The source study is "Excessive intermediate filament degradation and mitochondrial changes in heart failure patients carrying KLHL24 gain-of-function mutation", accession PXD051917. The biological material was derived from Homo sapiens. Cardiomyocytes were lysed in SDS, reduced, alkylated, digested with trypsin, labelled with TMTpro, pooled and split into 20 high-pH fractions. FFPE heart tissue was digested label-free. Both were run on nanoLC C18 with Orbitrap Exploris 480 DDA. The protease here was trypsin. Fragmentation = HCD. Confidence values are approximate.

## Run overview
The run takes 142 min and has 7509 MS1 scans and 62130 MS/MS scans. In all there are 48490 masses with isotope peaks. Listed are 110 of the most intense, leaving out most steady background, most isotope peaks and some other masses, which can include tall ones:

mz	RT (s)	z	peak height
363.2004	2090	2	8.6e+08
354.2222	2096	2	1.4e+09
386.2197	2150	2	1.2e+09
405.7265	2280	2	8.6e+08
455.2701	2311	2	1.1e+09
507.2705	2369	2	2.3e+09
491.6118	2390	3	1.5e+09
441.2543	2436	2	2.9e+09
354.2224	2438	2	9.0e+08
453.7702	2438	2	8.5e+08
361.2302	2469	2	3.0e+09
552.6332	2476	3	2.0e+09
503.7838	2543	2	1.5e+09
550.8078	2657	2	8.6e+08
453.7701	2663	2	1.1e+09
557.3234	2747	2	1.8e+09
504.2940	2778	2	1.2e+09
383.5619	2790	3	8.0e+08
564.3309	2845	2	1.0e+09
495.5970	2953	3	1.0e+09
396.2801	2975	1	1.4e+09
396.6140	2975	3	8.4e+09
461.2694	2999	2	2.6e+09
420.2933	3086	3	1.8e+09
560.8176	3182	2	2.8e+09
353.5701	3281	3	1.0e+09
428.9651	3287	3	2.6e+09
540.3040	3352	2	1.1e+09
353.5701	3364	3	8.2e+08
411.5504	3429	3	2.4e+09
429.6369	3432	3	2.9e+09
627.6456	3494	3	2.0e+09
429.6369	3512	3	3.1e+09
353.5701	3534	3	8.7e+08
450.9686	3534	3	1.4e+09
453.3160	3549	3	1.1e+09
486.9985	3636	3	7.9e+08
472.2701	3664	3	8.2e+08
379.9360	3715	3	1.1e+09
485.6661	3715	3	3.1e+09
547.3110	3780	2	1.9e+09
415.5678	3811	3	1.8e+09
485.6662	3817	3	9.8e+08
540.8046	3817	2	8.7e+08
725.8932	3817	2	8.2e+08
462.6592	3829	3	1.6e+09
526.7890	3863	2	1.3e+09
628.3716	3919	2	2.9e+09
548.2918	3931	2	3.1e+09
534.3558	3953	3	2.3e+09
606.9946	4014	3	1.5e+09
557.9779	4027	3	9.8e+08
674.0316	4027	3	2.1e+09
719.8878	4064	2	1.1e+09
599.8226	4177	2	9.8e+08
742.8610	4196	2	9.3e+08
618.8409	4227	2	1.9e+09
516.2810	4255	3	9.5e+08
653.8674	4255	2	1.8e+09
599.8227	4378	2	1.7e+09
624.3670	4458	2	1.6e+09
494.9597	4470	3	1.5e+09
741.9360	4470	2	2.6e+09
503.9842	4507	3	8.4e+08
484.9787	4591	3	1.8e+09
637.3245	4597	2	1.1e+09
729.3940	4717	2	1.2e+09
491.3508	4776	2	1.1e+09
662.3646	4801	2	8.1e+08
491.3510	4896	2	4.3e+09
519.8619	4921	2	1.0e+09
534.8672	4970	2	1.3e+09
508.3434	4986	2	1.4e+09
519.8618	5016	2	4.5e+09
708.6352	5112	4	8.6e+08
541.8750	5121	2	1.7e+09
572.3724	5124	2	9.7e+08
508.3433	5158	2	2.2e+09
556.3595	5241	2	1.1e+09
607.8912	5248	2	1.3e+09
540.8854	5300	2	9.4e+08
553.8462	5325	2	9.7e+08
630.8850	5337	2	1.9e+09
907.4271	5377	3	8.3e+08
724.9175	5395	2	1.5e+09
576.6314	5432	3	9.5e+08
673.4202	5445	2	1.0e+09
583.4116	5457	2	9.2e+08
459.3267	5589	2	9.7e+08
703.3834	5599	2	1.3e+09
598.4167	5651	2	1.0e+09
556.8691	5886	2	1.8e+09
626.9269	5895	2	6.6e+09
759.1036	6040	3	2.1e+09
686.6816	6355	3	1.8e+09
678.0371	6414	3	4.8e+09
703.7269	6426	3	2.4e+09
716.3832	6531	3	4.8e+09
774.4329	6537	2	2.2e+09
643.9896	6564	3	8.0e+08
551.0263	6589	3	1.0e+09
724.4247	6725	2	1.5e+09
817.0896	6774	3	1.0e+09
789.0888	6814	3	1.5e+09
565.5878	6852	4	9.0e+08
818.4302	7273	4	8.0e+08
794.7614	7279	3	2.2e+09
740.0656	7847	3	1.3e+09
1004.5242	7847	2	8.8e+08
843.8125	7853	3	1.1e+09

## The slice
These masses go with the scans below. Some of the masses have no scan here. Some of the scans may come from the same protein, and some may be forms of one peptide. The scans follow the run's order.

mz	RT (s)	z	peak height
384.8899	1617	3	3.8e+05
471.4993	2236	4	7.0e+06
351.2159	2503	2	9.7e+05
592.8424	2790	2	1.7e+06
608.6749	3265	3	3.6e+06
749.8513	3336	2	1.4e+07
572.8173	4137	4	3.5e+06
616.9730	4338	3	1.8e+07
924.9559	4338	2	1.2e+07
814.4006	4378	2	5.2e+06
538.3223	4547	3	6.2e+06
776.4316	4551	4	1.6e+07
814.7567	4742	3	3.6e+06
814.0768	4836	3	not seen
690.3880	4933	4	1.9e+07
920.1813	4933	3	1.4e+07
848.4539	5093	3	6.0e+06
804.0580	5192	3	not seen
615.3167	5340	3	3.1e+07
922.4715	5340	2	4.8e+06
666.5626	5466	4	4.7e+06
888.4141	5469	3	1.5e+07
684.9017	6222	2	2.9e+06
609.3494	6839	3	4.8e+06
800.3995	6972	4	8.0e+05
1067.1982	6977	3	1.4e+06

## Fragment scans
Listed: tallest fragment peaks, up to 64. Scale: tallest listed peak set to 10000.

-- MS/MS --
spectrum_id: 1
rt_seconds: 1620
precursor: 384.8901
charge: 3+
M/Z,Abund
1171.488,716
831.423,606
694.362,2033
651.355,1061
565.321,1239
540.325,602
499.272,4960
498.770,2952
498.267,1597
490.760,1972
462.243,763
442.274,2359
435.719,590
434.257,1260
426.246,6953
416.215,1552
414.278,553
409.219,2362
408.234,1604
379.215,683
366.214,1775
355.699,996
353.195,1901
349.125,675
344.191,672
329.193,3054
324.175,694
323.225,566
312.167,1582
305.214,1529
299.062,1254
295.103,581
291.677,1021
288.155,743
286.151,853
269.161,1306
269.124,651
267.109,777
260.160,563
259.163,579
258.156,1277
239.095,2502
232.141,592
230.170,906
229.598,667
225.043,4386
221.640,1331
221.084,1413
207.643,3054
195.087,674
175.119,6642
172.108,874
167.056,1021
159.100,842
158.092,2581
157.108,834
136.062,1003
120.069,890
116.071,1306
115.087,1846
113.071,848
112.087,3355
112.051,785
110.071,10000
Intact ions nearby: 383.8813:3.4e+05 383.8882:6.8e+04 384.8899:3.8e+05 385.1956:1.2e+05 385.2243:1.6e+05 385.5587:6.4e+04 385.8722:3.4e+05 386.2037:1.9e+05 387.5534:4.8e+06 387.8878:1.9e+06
ID: [TMTpro]-HERPPGR [0.99]
Matched peaks: immonium H = 110.071, y4 = 426.246, y1 = 175.119, immonium R-17 = 112.087, y3 = 329.193, y1-17 = 158.092, y4-17 = 409.219, b1 = 442.274, y6-17 = 694.362, y4-18 = 408.234, y3-17 = 312.167, cleaved tag = 305.214, b1^2+ = 221.640, internal ER-28 = 258.156, y5-17 = 565.321, y5^2+ = 291.677, b3-17^2+ = 355.699, internal ER = 286.151, y1-18 = 157.108, prec-17^3+ = 379.215, y2 = 232.141, a1 = 414.278

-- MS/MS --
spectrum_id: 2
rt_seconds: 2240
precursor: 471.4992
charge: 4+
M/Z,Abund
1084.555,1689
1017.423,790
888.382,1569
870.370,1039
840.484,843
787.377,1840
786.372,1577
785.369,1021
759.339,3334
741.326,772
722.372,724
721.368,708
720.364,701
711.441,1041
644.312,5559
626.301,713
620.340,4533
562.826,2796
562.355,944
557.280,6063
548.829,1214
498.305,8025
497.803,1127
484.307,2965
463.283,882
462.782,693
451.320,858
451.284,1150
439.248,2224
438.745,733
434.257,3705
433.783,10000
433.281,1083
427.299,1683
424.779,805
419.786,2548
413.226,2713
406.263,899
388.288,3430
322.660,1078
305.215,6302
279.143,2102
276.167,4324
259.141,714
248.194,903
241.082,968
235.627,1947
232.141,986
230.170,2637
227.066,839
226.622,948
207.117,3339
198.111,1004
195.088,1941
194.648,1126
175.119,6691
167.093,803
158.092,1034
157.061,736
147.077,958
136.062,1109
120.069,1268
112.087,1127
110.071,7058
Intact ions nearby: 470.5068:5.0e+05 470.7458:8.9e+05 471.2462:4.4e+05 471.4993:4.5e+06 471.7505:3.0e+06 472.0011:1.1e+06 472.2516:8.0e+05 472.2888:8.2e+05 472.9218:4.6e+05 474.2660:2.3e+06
ID: [TMTpro]-EK[TMTpro]EEDSSGHTR [0.99]
Matched peaks: b2^2+ = 433.783, b3^2+ = 498.305, immonium H = 110.071, y1 = 175.119, cleaved tag = 305.215, y5 = 557.280, y6 = 644.312, b5^2+ = 620.340, y2 = 276.167, b1 = 434.257, y3^2+ = 207.117, y7 = 759.339, b4^2+ = 562.826, y3 = 413.226, y5^2+ = 279.143, y4^2+ = 235.627, internal GH = 195.088, y8 = 888.382, immonium R-17 = 112.087, y6^2+ = 322.660, y8-18 = 870.370, y1-17 = 158.092, y3-18^2+ = 198.111, y4-18^2+ = 226.622, internal K[TMTpro]E = 562.355, a1 = 406.263, b2-18^2+ = 424.779, internal GH-28 = 167.093, y9 = 1017.423, y7-18 = 741.326, y2-17 = 259.141, y6-18 = 626.301

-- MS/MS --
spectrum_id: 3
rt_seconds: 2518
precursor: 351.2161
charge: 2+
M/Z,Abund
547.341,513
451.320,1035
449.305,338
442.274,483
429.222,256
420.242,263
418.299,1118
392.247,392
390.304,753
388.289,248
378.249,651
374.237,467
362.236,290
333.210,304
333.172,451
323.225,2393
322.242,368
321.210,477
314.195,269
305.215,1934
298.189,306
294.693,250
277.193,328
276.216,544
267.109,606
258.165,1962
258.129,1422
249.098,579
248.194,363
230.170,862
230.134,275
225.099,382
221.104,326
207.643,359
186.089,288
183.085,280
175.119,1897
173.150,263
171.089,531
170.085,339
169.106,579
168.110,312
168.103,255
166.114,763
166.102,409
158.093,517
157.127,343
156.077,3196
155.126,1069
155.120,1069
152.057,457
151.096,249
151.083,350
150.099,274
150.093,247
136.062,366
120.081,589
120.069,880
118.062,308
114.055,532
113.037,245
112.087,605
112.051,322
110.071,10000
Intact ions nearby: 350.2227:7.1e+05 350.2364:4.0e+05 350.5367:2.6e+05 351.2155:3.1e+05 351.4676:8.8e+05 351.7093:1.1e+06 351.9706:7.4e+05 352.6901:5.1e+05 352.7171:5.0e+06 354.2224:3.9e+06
ID: no reliable match

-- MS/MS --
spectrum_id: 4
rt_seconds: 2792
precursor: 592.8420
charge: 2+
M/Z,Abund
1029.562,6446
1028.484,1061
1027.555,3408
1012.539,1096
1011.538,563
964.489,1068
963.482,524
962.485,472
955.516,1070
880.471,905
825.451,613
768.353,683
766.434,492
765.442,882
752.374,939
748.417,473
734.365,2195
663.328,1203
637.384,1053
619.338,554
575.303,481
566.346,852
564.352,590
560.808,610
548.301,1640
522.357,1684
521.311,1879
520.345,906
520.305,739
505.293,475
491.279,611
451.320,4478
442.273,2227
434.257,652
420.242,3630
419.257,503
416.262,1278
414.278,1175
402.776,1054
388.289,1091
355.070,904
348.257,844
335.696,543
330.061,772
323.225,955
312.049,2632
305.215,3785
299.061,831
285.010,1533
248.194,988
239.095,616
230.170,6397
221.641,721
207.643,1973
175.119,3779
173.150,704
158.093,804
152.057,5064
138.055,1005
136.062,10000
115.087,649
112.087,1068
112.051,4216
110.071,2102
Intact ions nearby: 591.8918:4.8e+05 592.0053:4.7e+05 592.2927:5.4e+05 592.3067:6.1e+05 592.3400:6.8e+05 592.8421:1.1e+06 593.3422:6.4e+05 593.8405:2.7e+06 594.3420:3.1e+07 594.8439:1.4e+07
ID: unassigned

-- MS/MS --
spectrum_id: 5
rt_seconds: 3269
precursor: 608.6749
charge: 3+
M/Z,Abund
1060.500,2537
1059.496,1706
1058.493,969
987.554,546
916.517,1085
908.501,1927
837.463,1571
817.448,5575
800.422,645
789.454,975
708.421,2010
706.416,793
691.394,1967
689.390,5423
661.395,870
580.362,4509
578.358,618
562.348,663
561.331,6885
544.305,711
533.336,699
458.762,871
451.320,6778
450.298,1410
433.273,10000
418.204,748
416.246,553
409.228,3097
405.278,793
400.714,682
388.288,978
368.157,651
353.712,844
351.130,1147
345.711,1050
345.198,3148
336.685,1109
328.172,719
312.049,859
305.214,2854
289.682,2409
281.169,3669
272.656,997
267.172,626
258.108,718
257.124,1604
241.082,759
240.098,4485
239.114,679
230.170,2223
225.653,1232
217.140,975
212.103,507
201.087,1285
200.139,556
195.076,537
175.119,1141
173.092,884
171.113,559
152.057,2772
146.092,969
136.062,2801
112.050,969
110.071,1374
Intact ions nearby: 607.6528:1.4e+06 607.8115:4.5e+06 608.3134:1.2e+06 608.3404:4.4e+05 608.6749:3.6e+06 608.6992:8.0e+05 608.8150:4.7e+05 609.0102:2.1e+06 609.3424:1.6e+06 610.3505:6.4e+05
ID: [TMTpro]-QQQQVAEQEK[TMTpro] [0.99]
Matched peaks: b1 = 433.273, b2 = 561.331, y1 = 451.320, b4 = 817.448, b3 = 689.390, y2 = 580.362, internal EQ-18 = 240.098, cleaved tag = 305.214, y3 = 708.421, y3-17 = 691.394, y5 = 908.501, internal QQ = 257.124, y4 = 837.463, internal AE = 201.087, b5 = 916.517, y3-18^2+ = 345.711, a4 = 789.454, internal AE-28 = 173.092, a3 = 661.395, a1 = 405.278, internal EQ = 258.108, b2-17 = 544.305, a2 = 533.336, y2-18 = 562.348, b4-17 = 800.422, internal VA = 171.113, b6 = 987.554

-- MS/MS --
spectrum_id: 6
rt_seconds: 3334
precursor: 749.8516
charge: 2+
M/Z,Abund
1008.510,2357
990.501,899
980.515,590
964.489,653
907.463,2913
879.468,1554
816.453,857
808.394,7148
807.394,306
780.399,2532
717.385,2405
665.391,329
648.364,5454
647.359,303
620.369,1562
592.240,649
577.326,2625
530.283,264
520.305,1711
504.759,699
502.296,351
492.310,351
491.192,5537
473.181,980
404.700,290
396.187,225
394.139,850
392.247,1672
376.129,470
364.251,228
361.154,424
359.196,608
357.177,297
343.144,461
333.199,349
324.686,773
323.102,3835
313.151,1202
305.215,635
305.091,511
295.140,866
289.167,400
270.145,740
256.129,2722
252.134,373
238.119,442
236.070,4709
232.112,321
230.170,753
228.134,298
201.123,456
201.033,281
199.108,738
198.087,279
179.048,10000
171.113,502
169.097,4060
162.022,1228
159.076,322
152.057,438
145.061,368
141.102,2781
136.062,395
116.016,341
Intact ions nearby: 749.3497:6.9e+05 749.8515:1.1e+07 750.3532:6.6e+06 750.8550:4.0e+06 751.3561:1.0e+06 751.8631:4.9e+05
ID: [TMTpro]-SQGAC[Carbamidomethyl]VTPASGC[Carbamidomethyl] [0.99]
Matched peaks: y1 = 179.048, b5 = 808.394, y5 = 491.192, b4 = 648.364, y2 = 236.070, internal PA = 169.097, y3 = 323.102, b6 = 907.463, internal PA-28 = 141.102, internal PAS = 256.129, b3 = 577.326, a5 = 780.399, b7 = 1008.510, b2 = 520.305, b1 = 392.247, a4 = 620.369, a6 = 879.468, internal PASG = 313.151, y5-18 = 473.181, b7-18 = 990.501, y4 = 394.139, internal TPA = 270.145, internal TP = 199.108, y6 = 592.240, cleaved tag = 305.215, a7 = 980.515, y3-18 = 305.091, internal TP-28 = 171.113, y4-18 = 376.129, internal C[Carbamidomethyl]VT-18 = 343.144, internal VT = 201.123, internal PAS-18 = 238.119, internal C[Carbamidomethyl]VT = 361.154, internal TPA-18 = 252.134, internal SG = 145.061, a2 = 492.310, b2-18 = 502.296, internal AS = 159.076, internal TPAS = 357.177, a1 = 364.251

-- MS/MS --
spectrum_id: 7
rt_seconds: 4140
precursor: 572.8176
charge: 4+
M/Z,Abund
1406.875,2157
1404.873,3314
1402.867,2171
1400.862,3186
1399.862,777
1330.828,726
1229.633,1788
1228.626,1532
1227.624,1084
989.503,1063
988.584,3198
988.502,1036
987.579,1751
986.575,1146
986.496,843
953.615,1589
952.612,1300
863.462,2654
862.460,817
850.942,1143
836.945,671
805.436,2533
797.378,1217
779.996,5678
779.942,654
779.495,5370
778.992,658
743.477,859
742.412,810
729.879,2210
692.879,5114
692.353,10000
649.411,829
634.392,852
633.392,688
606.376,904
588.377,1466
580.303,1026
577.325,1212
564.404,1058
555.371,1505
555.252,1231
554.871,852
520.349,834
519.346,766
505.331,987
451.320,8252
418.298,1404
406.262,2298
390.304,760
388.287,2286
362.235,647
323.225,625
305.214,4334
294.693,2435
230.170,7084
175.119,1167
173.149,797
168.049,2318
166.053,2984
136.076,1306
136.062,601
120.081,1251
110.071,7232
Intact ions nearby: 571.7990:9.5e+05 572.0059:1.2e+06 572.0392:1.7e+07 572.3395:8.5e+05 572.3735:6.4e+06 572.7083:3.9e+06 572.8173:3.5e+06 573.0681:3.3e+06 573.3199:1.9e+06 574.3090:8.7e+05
ID: [TMTpro]-TNGDIVPERGDIEHK[TMTpro] [0.99]
Matched peaks: b4 = 692.353, y1 = 451.320, immonium H = 110.071, y9^2+ = 692.879, cleaved tag = 305.214, b5 = 805.436, y2^2+ = 294.693, b1 = 406.262, b11^2+ = 729.879, y2 = 588.377, internal PERGD = 555.252, b3 = 577.325, b13^2+ = 850.942, y10^2+ = 742.412

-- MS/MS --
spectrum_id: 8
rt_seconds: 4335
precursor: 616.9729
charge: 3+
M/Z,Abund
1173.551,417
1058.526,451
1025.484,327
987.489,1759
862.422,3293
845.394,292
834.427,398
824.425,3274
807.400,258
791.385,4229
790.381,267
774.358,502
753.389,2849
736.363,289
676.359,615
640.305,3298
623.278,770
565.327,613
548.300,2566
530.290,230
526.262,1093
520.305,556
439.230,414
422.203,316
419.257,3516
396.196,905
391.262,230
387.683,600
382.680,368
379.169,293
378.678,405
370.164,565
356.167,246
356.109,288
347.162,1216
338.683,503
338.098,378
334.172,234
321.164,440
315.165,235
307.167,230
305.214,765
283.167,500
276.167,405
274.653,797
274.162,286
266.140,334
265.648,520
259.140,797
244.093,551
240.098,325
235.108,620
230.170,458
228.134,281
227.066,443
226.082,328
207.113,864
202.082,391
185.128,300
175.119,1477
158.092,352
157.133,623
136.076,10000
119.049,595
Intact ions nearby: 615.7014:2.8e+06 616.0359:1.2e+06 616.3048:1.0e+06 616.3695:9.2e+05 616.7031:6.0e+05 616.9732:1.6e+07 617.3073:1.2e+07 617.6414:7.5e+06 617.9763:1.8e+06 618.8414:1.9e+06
ID: [TMTpro]-NEQDAYAINSYTR [0.99]
Matched peaks: immonium Y = 136.076, b4 = 791.385, b1 = 419.257, y5 = 640.305, b5 = 862.422, y7 = 824.425, y6 = 753.389, b2 = 548.300, y8 = 987.489, y1 = 175.119, y4 = 526.262, internal AY-28 = 207.113, y2-17 = 259.140, y5-17 = 623.278, cleaved tag = 305.214, internal AI-28 = 157.133, internal AY = 235.108, b3 = 676.359, a2 = 520.305, internal QD = 244.093, b4-17 = 774.358, y9 = 1058.526, y10 = 1173.551, y3 = 439.230, y2 = 276.167, a5 = 834.427, internal NS = 202.082, y1-17 = 158.092, b6 = 1025.484, y3-17 = 422.203, internal AI = 185.128, b5-17 = 845.394, y6-17 = 736.363, internal IN = 228.134, y7-17 = 807.400, internal INS = 315.165, a1 = 391.262, b2-18 = 530.290

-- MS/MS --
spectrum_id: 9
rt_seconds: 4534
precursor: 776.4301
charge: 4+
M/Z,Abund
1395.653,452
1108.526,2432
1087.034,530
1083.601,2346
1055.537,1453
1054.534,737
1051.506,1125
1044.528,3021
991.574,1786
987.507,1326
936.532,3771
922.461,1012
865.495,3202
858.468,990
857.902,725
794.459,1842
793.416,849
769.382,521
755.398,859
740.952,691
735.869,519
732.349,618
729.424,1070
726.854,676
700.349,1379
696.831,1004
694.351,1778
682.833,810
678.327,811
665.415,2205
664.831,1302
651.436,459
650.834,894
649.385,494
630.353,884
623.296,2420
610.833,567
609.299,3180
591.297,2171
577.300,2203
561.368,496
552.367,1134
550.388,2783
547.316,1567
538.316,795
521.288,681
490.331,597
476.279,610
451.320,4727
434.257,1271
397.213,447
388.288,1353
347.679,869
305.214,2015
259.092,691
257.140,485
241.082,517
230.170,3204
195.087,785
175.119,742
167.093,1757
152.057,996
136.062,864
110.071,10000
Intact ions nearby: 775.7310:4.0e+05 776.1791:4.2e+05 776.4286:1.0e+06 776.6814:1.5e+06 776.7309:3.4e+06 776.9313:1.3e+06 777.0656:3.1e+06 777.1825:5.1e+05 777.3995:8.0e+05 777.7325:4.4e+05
ID: ESK[TMTpro]EEETSIDVAGK[TMTpro]PNEVTK[TMTpro] [0.90]
Matched peaks: y1 = 451.320, cleaved tag = 305.214, y6 = 991.574, y2 = 552.367, y8^2+ = 740.952, b10^2+ = 726.854, b3 = 649.385, y3 = 651.436

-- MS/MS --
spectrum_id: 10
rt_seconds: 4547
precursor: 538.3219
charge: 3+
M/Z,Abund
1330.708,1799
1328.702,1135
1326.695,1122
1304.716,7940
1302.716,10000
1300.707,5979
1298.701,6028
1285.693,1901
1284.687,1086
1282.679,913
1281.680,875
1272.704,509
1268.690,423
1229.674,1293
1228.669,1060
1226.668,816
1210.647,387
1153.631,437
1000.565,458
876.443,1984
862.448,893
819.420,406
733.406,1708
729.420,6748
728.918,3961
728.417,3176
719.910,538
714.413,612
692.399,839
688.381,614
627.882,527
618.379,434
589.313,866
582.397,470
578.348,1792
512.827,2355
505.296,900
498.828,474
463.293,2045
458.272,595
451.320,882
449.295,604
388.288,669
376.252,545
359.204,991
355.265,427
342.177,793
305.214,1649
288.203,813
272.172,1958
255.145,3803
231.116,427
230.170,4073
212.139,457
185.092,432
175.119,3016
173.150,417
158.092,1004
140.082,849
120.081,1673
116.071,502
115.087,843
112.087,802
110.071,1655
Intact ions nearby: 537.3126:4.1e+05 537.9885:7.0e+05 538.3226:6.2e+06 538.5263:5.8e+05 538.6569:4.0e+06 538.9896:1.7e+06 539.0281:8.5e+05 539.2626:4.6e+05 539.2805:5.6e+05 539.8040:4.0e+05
ID: [TMTpro]-K[TMTpro]GMVMVSPR [0.99]
Matched peaks: y2-17 = 255.145, y1 = 175.119, b4^2+ = 512.827, b3^2+ = 463.293, y8 = 876.443, y2 = 272.172, b5^2+ = 578.348, cleaved tag = 305.214, y1-17 = 158.092, y3 = 359.204, y5 = 589.313, immonium R-17 = 112.087, y3-17 = 342.177, y6 = 688.381, y4 = 458.272, b6^2+ = 627.882, y7 = 819.420

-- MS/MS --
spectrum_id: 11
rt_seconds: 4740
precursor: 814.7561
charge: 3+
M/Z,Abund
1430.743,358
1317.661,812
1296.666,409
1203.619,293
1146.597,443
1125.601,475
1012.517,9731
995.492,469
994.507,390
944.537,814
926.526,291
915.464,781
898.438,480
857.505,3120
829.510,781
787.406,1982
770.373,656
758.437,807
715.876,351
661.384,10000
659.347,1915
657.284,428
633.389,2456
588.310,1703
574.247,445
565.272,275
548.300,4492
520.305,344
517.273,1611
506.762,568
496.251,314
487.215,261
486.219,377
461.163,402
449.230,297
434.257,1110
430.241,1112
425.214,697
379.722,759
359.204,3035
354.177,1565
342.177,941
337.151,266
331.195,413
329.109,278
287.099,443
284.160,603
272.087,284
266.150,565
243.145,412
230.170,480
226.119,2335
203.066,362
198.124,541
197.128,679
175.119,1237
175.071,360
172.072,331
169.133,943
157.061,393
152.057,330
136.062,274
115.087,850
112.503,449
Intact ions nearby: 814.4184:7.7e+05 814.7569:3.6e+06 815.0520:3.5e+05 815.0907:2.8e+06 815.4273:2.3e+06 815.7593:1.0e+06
ID: [TMTpro]-ENLPVSSDGNLPQQAASAPSR [0.99]
Matched peaks: b3 = 661.384, y10 = 1012.517, b2 = 548.300, b5 = 857.505, y3 = 359.204, a3 = 633.389, internal PQ = 226.119, y8 = 787.406, y7 = 659.347, y6 = 588.310, y5 = 517.273, internal PQQ = 354.177, y1 = 175.119, y4 = 430.241, b1 = 434.257, internal PV-28 = 169.133, y3-17 = 342.177, b6 = 944.537, b10 = 1317.661, b4 = 758.437, a5 = 829.510, y9 = 915.464, internal PQQA = 425.214, internal PV = 197.128, y8-17 = 770.373, internal PVS = 284.160, y10^2+ = 506.762, internal PVS-18 = 266.150, internal PQ-28 = 198.124, y9-17 = 898.438, y11 = 1125.601, y10-17 = 995.492, b8 = 1146.597, internal DGN = 287.099, y13 = 1296.666, internal SS-18 = 157.061, y10-18 = 994.507, internal PVSSD = 486.219, internal SD = 203.066, internal SS = 175.071, b11 = 1430.743, a2 = 520.305, internal GN = 172.072, internal PQQAA = 496.251, y9-18^2+ = 449.230, b9 = 1203.619, b6-18 = 926.526

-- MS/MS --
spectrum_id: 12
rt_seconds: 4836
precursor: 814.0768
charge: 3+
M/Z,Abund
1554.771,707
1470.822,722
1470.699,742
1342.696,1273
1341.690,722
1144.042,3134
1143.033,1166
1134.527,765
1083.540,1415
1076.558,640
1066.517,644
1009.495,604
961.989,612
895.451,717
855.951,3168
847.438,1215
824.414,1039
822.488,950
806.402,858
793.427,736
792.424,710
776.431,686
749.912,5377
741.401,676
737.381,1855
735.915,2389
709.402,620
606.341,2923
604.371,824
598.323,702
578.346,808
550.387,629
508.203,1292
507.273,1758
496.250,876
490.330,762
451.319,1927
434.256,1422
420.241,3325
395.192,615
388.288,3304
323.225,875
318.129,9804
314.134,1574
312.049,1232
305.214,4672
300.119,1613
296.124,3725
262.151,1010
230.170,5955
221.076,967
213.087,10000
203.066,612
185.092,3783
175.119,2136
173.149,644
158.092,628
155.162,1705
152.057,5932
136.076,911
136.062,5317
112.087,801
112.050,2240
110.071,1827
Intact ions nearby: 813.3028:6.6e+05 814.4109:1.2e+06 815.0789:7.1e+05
ID: [TMTpro]-DSVMSANGK[TMTpro]PDPDTVPDS [0.99]
Matched peaks: y3 = 318.129, b9^2+ = 749.912, cleaved tag = 305.214, internal PDT-18 = 296.124, b1 = 420.241, b11^2+ = 855.951, b3 = 606.341, b4 = 737.381, b2 = 507.273, y3-18 = 300.119, internal PDT = 314.134, b11-17^2+ = 847.438, b5 = 824.414, y2 = 221.076, b5-18 = 806.402, internal NGK[TMTpro] = 604.371, a3 = 578.346, b6 = 895.451, b9-17^2+ = 741.401, b8 = 1066.517, y2-18 = 203.066, b13^2+ = 961.989, b7 = 1009.495

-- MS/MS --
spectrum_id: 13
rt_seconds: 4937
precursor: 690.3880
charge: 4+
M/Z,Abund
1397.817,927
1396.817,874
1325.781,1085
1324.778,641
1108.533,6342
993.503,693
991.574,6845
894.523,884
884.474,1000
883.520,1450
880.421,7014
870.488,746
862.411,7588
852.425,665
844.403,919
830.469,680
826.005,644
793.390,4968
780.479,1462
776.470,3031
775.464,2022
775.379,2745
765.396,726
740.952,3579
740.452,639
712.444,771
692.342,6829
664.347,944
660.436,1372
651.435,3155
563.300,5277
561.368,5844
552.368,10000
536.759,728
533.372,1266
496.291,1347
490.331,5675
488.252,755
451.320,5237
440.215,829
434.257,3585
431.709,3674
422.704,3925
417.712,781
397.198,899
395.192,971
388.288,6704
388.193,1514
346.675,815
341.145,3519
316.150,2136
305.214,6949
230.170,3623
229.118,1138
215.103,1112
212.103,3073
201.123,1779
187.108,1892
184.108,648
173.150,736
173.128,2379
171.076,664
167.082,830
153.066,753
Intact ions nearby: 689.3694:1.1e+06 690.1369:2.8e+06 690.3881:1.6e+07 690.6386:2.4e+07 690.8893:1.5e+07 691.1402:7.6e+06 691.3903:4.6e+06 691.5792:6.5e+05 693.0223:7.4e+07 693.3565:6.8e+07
Relative to scan 9, this peptide measures about 344.17 Da lighter. Shared peaks include scan 9's y1, y2, y3, y6 and y8^2+.
ID: [TMTpro]-EEETSIDVAGK[TMTpro]PNEVTK[TMTpro] [0.99]
Matched peaks: y2 = 552.368, b5-18 = 862.411, b5 = 880.421, cleaved tag = 305.214, y6 = 991.574, b3 = 692.342, b7 = 1108.533, internal AGK[TMTpro] = 561.368, internal GK[TMTpro] = 490.331, b2 = 563.300, y1 = 451.320, b4 = 793.390, b1 = 434.257, y8^2+ = 740.952, internal PNE = 341.145, y3 = 651.435, internal PN = 212.103, y9^2+ = 776.470, b4-18 = 775.379, internal SI-28 = 173.128, internal SID = 316.150, internal DV-28 = 187.108, internal SI = 201.123, y4 = 780.479, y11^2+ = 883.520, internal VAGK[TMTpro] = 660.436, y6^2+ = 496.291, internal ID = 229.118, internal DV = 215.103, a3 = 664.347, y5 = 894.523, internal PNEV = 440.215, y7^2+ = 712.444, a4 = 765.396, b6 = 993.503, a5 = 852.425, internal PN-28 = 184.108, y10^2+ = 826.005

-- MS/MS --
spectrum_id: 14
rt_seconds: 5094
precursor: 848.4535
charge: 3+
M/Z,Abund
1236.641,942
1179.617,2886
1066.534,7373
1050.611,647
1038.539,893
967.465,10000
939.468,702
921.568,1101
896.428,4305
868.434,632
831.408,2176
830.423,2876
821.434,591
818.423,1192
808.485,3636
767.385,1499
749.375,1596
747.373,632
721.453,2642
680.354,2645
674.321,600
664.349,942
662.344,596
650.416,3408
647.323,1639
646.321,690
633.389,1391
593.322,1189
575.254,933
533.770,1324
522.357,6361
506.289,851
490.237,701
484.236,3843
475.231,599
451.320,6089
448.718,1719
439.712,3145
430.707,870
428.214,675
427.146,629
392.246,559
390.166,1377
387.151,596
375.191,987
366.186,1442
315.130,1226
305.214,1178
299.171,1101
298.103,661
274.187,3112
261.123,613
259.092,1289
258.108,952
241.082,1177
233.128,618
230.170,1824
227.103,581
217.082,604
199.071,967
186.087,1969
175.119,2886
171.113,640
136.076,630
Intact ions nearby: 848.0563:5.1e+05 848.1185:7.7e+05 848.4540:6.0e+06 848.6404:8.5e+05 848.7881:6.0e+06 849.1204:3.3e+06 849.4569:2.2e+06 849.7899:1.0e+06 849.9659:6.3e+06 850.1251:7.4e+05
ID: [TMTpro]-SNSSSEAVLGQEELSAQAK[TMTpro] [0.99]
Matched peaks: b7 = 967.465, b8 = 1066.534, y2 = 522.357, y1 = 451.320, b6 = 896.428, y5 = 808.485, y3 = 650.416, b9 = 1179.617, b4 = 680.354, y4 = 721.453, internal GQ = 186.087, b5-18 = 749.375, b5 = 767.385, y3-17 = 633.389, internal EE = 259.092, internal GQE = 315.130, b3 = 593.322, cleaved tag = 305.214, internal EE-18 = 241.082, y6 = 921.568, internal LGQ = 299.171, internal SE-18 = 199.071, internal QE = 258.108, b10 = 1236.641, a8 = 1038.539, b2 = 506.289, a7 = 939.468, internal LGQE = 428.214, y7 = 1050.611, internal AV = 171.113, a6 = 868.434, internal SE = 217.082, internal QEE = 387.151, b4-18 = 662.344, b1 = 392.246

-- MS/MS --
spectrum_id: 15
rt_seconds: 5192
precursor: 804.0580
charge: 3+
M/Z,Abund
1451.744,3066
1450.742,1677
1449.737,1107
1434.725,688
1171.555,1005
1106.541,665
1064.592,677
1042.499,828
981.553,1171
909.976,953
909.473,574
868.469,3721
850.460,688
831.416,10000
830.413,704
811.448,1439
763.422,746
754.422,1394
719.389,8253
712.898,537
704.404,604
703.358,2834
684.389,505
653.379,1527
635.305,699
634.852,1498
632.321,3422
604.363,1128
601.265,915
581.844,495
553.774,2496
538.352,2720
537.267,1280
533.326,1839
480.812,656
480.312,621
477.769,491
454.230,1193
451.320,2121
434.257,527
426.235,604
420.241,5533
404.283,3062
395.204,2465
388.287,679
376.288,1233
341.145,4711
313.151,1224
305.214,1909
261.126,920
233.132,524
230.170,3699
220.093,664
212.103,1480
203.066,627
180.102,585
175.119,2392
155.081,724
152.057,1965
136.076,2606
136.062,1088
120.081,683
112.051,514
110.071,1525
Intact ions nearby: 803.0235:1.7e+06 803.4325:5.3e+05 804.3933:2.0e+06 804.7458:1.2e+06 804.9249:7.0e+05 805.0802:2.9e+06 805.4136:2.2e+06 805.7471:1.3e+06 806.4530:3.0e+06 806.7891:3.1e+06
ID: [TMTpro]-RGEENTDYVNASFIDGYR [0.90]
Matched peaks: immonium Y = 136.076, b7^2+ = 553.774, y3 = 395.204, y1 = 175.119, cleaved tag = 305.214, y9 = 1042.499, b8^2+ = 635.305, immonium F = 120.081, b7 = 1106.541

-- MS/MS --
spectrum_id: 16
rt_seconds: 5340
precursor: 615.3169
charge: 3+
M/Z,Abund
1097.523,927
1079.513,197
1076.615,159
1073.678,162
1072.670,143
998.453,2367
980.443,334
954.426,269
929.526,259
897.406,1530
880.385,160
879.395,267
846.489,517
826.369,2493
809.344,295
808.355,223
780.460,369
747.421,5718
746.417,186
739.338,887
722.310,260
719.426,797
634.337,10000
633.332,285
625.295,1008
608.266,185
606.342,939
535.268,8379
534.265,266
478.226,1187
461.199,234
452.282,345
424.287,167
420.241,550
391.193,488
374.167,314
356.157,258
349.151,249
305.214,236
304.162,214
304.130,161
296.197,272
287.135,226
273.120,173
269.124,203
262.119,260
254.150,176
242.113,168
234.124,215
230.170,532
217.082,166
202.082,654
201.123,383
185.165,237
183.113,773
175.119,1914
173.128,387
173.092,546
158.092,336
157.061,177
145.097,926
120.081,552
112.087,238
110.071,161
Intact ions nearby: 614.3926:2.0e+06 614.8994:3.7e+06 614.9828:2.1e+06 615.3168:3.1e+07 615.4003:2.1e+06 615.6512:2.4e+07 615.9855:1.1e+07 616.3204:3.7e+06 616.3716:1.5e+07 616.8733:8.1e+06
ID: [TMTpro]-DDVIVTASNFSSER [0.99]
Matched peaks: b3 = 634.337, b2 = 535.268, b4 = 747.421, y7 = 826.369, y9 = 998.453, y1 = 175.119, y8 = 897.406, y4 = 478.226, y5 = 625.295, a3 = 606.342, y10 = 1097.523, internal TA-28 = 145.097, y6 = 739.338, a4 = 719.426, internal VT-18 = 183.113, internal SN = 202.082, immonium F = 120.081, b1 = 420.241, internal TA = 173.092, b5 = 846.489, y3 = 391.193, internal VT-28 = 173.128, internal VT = 201.123, y1-17 = 158.092, y9-18 = 980.443, y3-17 = 374.167, y7-17 = 809.344, y8-18 = 879.395, internal NF = 262.119, y6-17 = 722.310, b6-18 = 929.526, internal SNF = 349.151, immonium R-17 = 112.087, cleaved tag = 305.214, y4-17 = 461.199, y2-17 = 287.135, y7-18 = 808.355, internal NF-28 = 234.124, y2 = 304.162, y10-18 = 1079.513, y5-17 = 608.266, internal ASN = 273.120, internal SE = 217.082, y8-17 = 880.385

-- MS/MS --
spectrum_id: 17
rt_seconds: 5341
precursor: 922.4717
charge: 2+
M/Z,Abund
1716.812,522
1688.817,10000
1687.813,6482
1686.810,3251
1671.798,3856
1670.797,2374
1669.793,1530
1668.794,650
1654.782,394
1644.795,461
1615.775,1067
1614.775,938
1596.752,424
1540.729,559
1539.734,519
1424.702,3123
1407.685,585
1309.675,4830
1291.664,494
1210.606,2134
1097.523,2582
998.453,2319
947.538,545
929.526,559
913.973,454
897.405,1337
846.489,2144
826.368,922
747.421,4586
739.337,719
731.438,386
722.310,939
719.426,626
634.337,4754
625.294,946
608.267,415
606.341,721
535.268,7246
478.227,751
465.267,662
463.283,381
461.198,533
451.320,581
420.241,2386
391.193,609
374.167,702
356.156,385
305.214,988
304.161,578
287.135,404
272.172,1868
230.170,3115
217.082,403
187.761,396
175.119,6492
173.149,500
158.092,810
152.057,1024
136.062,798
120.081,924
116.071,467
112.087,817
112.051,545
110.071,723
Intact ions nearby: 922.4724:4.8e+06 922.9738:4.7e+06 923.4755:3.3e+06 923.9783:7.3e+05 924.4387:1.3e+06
The same neutral mass as scan 16, in a different charge state and at about the same time. Shared peaks include that scan's y3, y4, y5, y6, y7, y8, y9 and y10.
ID: [TMTpro]-DDVIVTASNFSSER [0.99]
Matched peaks: b2 = 535.268, y1 = 175.119, y12 = 1309.675, b3 = 634.337, b4 = 747.421, y13 = 1424.702, y10 = 1097.523, b1 = 420.241, y9 = 998.453, b5 = 846.489, y11 = 1210.606, y8 = 897.405, cleaved tag = 305.214, y5 = 625.294, y6-17 = 722.310, immonium F = 120.081, y7 = 826.368, immonium R-17 = 112.087, y1-17 = 158.092, y4 = 478.227, a3 = 606.341, y6 = 739.337, y3-17 = 374.167, a4 = 719.426, y3 = 391.193, y13-17 = 1407.685, y2 = 304.161, b6-18 = 929.526, b6 = 947.538, y4-17 = 461.198, y12-18 = 1291.664, y5-17 = 608.267, y2-17 = 287.135, internal SE = 217.082

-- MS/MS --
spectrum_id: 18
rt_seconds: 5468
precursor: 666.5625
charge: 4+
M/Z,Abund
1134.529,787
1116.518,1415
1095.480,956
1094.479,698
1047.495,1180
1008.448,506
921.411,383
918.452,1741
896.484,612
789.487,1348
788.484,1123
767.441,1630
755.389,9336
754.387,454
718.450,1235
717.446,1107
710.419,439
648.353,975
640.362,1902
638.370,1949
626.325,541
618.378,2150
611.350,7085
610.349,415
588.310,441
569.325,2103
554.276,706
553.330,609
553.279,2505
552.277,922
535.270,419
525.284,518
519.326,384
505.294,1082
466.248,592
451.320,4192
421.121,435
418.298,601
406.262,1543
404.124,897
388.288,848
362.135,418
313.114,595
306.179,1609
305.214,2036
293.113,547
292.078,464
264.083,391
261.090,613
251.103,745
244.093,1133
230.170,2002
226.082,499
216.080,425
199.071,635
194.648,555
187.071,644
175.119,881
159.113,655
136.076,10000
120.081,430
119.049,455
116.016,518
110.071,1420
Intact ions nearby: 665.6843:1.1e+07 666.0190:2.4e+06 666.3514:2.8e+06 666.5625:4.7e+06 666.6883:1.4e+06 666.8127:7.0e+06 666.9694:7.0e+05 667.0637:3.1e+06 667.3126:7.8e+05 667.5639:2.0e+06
ID: [TMTpro]-TYADYESVNEC[Carbamidomethyl]MEGVC[Carbamidomethyl]K[TMTpro] [0.99]
Matched peaks: immonium Y = 136.076, b4 = 755.389, y2 = 611.350, y1 = 451.320, b2 = 569.325, cleaved tag = 305.214, b3 = 640.362, b5 = 918.452, y4 = 767.441, y2^2+ = 306.179, b1 = 406.262, b7-18 = 1116.518, b6 = 1047.495, internal NE = 244.093, internal NEC[Carbamidomethyl] = 404.124, b7 = 1134.529, internal AD = 187.071, internal ME = 261.090, y5 = 896.484, internal YE = 293.113, internal NE-18 = 226.082, internal C[Carbamidomethyl]M = 292.078, y3 = 710.419, internal EC[Carbamidomethyl]M = 421.121, internal C[Carbamidomethyl]M-28 = 264.083
Probable co-eluting peptide: [TMTpro]-AELVAISSSEDEGNLR (3+, m/z 665.35): y1 = 175.119, b2 = 505.294, y5 = 588.310, b3 = 618.378, b4 = 717.446, b5 = 788.484

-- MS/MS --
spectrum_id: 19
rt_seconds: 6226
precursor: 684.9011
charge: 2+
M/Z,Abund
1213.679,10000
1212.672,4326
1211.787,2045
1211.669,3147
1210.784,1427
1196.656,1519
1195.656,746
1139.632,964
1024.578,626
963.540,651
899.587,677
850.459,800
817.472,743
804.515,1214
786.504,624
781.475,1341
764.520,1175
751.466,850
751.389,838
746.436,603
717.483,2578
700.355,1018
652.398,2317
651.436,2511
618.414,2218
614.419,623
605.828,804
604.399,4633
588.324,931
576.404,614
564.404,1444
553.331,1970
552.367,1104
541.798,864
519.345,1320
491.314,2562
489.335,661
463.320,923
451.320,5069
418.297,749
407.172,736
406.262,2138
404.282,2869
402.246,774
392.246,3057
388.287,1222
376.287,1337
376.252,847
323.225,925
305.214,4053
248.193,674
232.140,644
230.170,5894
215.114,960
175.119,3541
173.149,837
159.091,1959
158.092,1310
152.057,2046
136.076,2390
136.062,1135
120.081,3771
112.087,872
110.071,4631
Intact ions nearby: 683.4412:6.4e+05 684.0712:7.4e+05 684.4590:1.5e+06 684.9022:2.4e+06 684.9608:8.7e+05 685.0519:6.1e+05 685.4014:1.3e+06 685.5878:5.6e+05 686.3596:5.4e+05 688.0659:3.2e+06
ID: [TMTpro]-TIVYWGIGR [0.99]
Matched peaks: cleaved tag = 305.214, y1 = 175.119, immonium Y = 136.076, b3 = 618.414, b1 = 406.262, immonium W = 159.091, b4 = 781.475, b2 = 519.345, y1-17 = 158.092, y2-17 = 215.114, y5 = 588.324, immonium R-17 = 112.087, y6 = 751.389, y7 = 850.459, y4 = 402.246, y8 = 963.540, y2 = 232.140, b6 = 1024.578
Probable co-eluting peptide: [TMTpro]-SVIISIK[TMTpro] (2+, m/z 684.46): y1 = 451.320, b2 = 491.314, y2 = 564.404, b3 = 604.399, y3 = 651.436, b4 = 717.483, y4 = 764.520, b5 = 804.515

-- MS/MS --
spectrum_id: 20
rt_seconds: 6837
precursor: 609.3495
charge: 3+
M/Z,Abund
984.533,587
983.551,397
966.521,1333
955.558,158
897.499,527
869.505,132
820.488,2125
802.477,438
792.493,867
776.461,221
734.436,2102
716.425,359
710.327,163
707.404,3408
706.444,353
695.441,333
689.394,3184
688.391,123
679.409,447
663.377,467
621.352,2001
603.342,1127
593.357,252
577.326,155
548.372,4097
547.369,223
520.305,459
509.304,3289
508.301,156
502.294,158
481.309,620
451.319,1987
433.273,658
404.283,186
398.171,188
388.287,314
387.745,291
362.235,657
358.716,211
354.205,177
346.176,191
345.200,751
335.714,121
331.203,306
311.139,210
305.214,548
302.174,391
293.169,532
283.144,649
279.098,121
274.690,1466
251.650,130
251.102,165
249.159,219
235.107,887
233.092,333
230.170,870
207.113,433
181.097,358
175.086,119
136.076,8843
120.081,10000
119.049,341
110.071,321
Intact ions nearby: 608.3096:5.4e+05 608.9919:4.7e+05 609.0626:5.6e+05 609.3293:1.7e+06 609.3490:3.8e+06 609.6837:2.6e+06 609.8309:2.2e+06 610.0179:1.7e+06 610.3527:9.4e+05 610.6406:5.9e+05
ID: [TMTpro]-QSTLYSFFPK[TMTpro] [0.99]
Matched peaks: immonium F = 120.081, immonium Y = 136.076, y2 = 548.372, b4 = 734.436, b3 = 621.352, y1 = 451.319, y2^2+ = 274.690, b6-18 = 966.521, y7^2+ = 603.342, internal SF = 235.107, b1 = 433.273, b6 = 984.533, cleaved tag = 305.214, b5 = 897.499, b2 = 520.305, internal SF-28 = 207.113, b4-18 = 716.425, a4 = 706.444, internal YS-18 = 233.092, y3 = 695.441, a3 = 593.357, internal YSF = 398.171, internal YS = 251.102, b2-18 = 502.294, a5 = 869.505

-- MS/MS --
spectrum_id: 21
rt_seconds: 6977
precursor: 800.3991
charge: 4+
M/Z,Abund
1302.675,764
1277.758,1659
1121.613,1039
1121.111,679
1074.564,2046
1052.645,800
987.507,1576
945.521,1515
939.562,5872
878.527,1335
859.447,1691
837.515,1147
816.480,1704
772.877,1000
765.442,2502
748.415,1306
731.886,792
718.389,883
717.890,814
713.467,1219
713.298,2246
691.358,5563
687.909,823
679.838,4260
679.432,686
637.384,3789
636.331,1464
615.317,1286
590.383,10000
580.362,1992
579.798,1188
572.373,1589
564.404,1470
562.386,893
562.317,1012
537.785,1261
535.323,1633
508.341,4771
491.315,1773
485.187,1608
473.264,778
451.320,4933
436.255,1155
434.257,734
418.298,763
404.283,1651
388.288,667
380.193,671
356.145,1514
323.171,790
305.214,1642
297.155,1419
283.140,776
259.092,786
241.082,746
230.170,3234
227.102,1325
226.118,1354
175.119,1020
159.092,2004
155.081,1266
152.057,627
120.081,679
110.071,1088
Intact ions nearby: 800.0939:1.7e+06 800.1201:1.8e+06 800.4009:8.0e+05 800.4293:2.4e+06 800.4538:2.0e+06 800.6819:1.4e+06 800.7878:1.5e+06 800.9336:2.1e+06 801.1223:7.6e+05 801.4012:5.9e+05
ID: [TMTpro]-LHIC[Carbamidomethyl]ASDGAEWLEEATEDTSVEK[TMTpro] [0.90]
Matched peaks: y1 = 451.320, b10^2+ = 679.838, immonium W = 159.092, y2 = 580.362, cleaved tag = 305.214, b9^2+ = 615.317, b8^2+ = 579.798, immonium H = 110.071, b11^2+ = 772.877, b1 = 418.298, y5^2+ = 434.257, y3 = 679.432
Probable co-eluting peptide: [TMTpro]-VSVPEEELDAM[Oxidation]LQEGK[TMTpro] (3+, m/z 800.09): b2 = 491.315, y2 = 508.341, b3 = 590.383, y3 = 637.384, y4 = 765.442, b5 = 816.480, y5 = 878.527, b6 = 945.521, b7 = 1074.564, b9 = 1302.675

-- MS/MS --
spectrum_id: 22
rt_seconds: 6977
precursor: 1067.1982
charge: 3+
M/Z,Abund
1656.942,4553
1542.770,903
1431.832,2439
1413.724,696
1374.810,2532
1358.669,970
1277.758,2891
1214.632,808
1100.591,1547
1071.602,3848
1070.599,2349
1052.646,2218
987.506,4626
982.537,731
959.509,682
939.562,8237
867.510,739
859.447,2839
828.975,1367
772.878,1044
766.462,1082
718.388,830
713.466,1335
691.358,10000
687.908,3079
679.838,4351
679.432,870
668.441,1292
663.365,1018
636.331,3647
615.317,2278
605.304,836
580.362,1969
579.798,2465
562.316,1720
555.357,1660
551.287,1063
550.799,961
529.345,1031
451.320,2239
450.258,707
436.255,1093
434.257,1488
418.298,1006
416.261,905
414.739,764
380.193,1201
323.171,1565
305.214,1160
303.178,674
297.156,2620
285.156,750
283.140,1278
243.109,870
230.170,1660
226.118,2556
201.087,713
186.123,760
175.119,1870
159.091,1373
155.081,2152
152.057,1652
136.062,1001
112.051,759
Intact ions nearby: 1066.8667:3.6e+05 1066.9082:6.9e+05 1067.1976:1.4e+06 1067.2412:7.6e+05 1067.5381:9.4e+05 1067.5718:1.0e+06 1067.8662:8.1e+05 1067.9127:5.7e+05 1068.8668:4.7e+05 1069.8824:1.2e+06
ID: [TMTpro]-LHIC[Carbamidomethyl]ASDGAEWLEEATEDTSVEK[TMTpro] selected as M+1 [0.99]
Matched peaks: b10^2+ = 679.838, b8^2+ = 579.798, b9^2+ = 615.317, y1 = 451.320, y2 = 580.362, b2 = 555.357, y5^2+ = 434.257, immonium W = 159.091, b3 = 668.441, cleaved tag = 305.214, y4 = 766.462, b7^2+ = 551.287, b11^2+ = 772.878, b1 = 418.298, b10 = 1358.669, y3 = 679.432, b4^2+ = 414.739, y5 = 867.510, y6 = 982.537, b5^2+ = 450.258

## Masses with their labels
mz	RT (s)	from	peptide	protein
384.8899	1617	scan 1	[TMTpro]-HERPPGR	TP53BP2
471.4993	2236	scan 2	[TMTpro]-EK[TMTpro]EEDSSGHTR	MSH6
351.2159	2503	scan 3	unlabelled	-
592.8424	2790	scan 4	unlabelled	-
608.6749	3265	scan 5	[TMTpro]-QQQQVAEQEK[TMTpro]	TP53BP2
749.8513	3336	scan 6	[TMTpro]-SQGAC[Carbamidomethyl]VTPASGC[Carbamidomethyl]	GTPBP1
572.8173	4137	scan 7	[TMTpro]-TNGDIVPERGDIEHK[TMTpro]	REXO4
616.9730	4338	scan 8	[TMTpro]-NEQDAYAINSYTR	ACAT1
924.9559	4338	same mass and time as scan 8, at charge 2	[TMTpro]-NEQDAYAINSYTR	ACAT1
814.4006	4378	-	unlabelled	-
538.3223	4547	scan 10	[TMTpro]-K[TMTpro]GMVMVSPR	GTPBP1
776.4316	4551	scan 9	ESK[TMTpro]EEETSIDVAGK[TMTpro]PNEVTK[TMTpro]	SLC16A1
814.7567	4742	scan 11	[TMTpro]-ENLPVSSDGNLPQQAASAPSR	TP53BP2
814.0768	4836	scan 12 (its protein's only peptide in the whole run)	[TMTpro]-DSVMSANGK[TMTpro]PDPDTVPDS	MRPL10 (rests on one peptide)
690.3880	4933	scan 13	[TMTpro]-EEETSIDVAGK[TMTpro]PNEVTK[TMTpro]	SLC16A1
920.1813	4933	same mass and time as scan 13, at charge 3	[TMTpro]-EEETSIDVAGK[TMTpro]PNEVTK[TMTpro]	SLC16A1
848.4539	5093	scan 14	[TMTpro]-SNSSSEAVLGQEELSAQAK[TMTpro]	RAB11FIP5
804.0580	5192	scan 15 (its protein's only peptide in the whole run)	[TMTpro]-RGEENTDYVNASFIDGYR	PTPRA (rests on one peptide)
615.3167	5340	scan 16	[TMTpro]-DDVIVTASNFSSER	GTPBP1
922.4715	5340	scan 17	[TMTpro]-DDVIVTASNFSSER	GTPBP1
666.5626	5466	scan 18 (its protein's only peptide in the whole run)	[TMTpro]-TYADYESVNEC[Carbamidomethyl]MEGVC[Carbamidomethyl]K[TMTpro]	ERH (rests on one peptide)
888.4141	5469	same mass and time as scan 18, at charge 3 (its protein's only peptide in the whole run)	[TMTpro]-TYADYESVNEC[Carbamidomethyl]MEGVC[Carbamidomethyl]K[TMTpro]	ERH (rests on one peptide)
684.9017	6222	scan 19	[TMTpro]-TIVYWGIGR	MSH6
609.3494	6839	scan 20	[TMTpro]-QSTLYSFFPK[TMTpro]	MSH6
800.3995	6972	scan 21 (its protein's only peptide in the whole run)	[TMTpro]-LHIC[Carbamidomethyl]ASDGAEWLEEATEDTSVEK[TMTpro]	UBAC1 (rests on one peptide)
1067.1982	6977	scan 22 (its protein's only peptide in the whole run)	[TMTpro]-LHIC[Carbamidomethyl]ASDGAEWLEEATEDTSVEK[TMTpro] selected as M+1	UBAC1 (rests on one peptide)

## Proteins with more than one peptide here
- Scans 1, 5 and 11: 3 peptides of Apoptosis-stimulating of p53 protein 2 (TP53BP2, Q13625). These scans cover residues 82-88, 166-175 and 323-343 of its 1128 residues.
- Scans 2, 19 and 20: 3 peptides of DNA mismatch repair protein Msh6 (MSH6, P52701). These scans cover residues 4-13, 544-554 and 966-974 of its 1360 residues.
- Scans 6, 10, 16 and 17: 3 peptides of GTP-binding protein 1 (GTPBP1, O00178). These scans cover residues 345-358, 475-483 and 658-669 of its 669 residues.
- Scans 9 and 13: 2 peptides of Monocarboxylate transporter 1 (SLC16A1, P53985). These scans cover residues 460-479 of its 500 residues.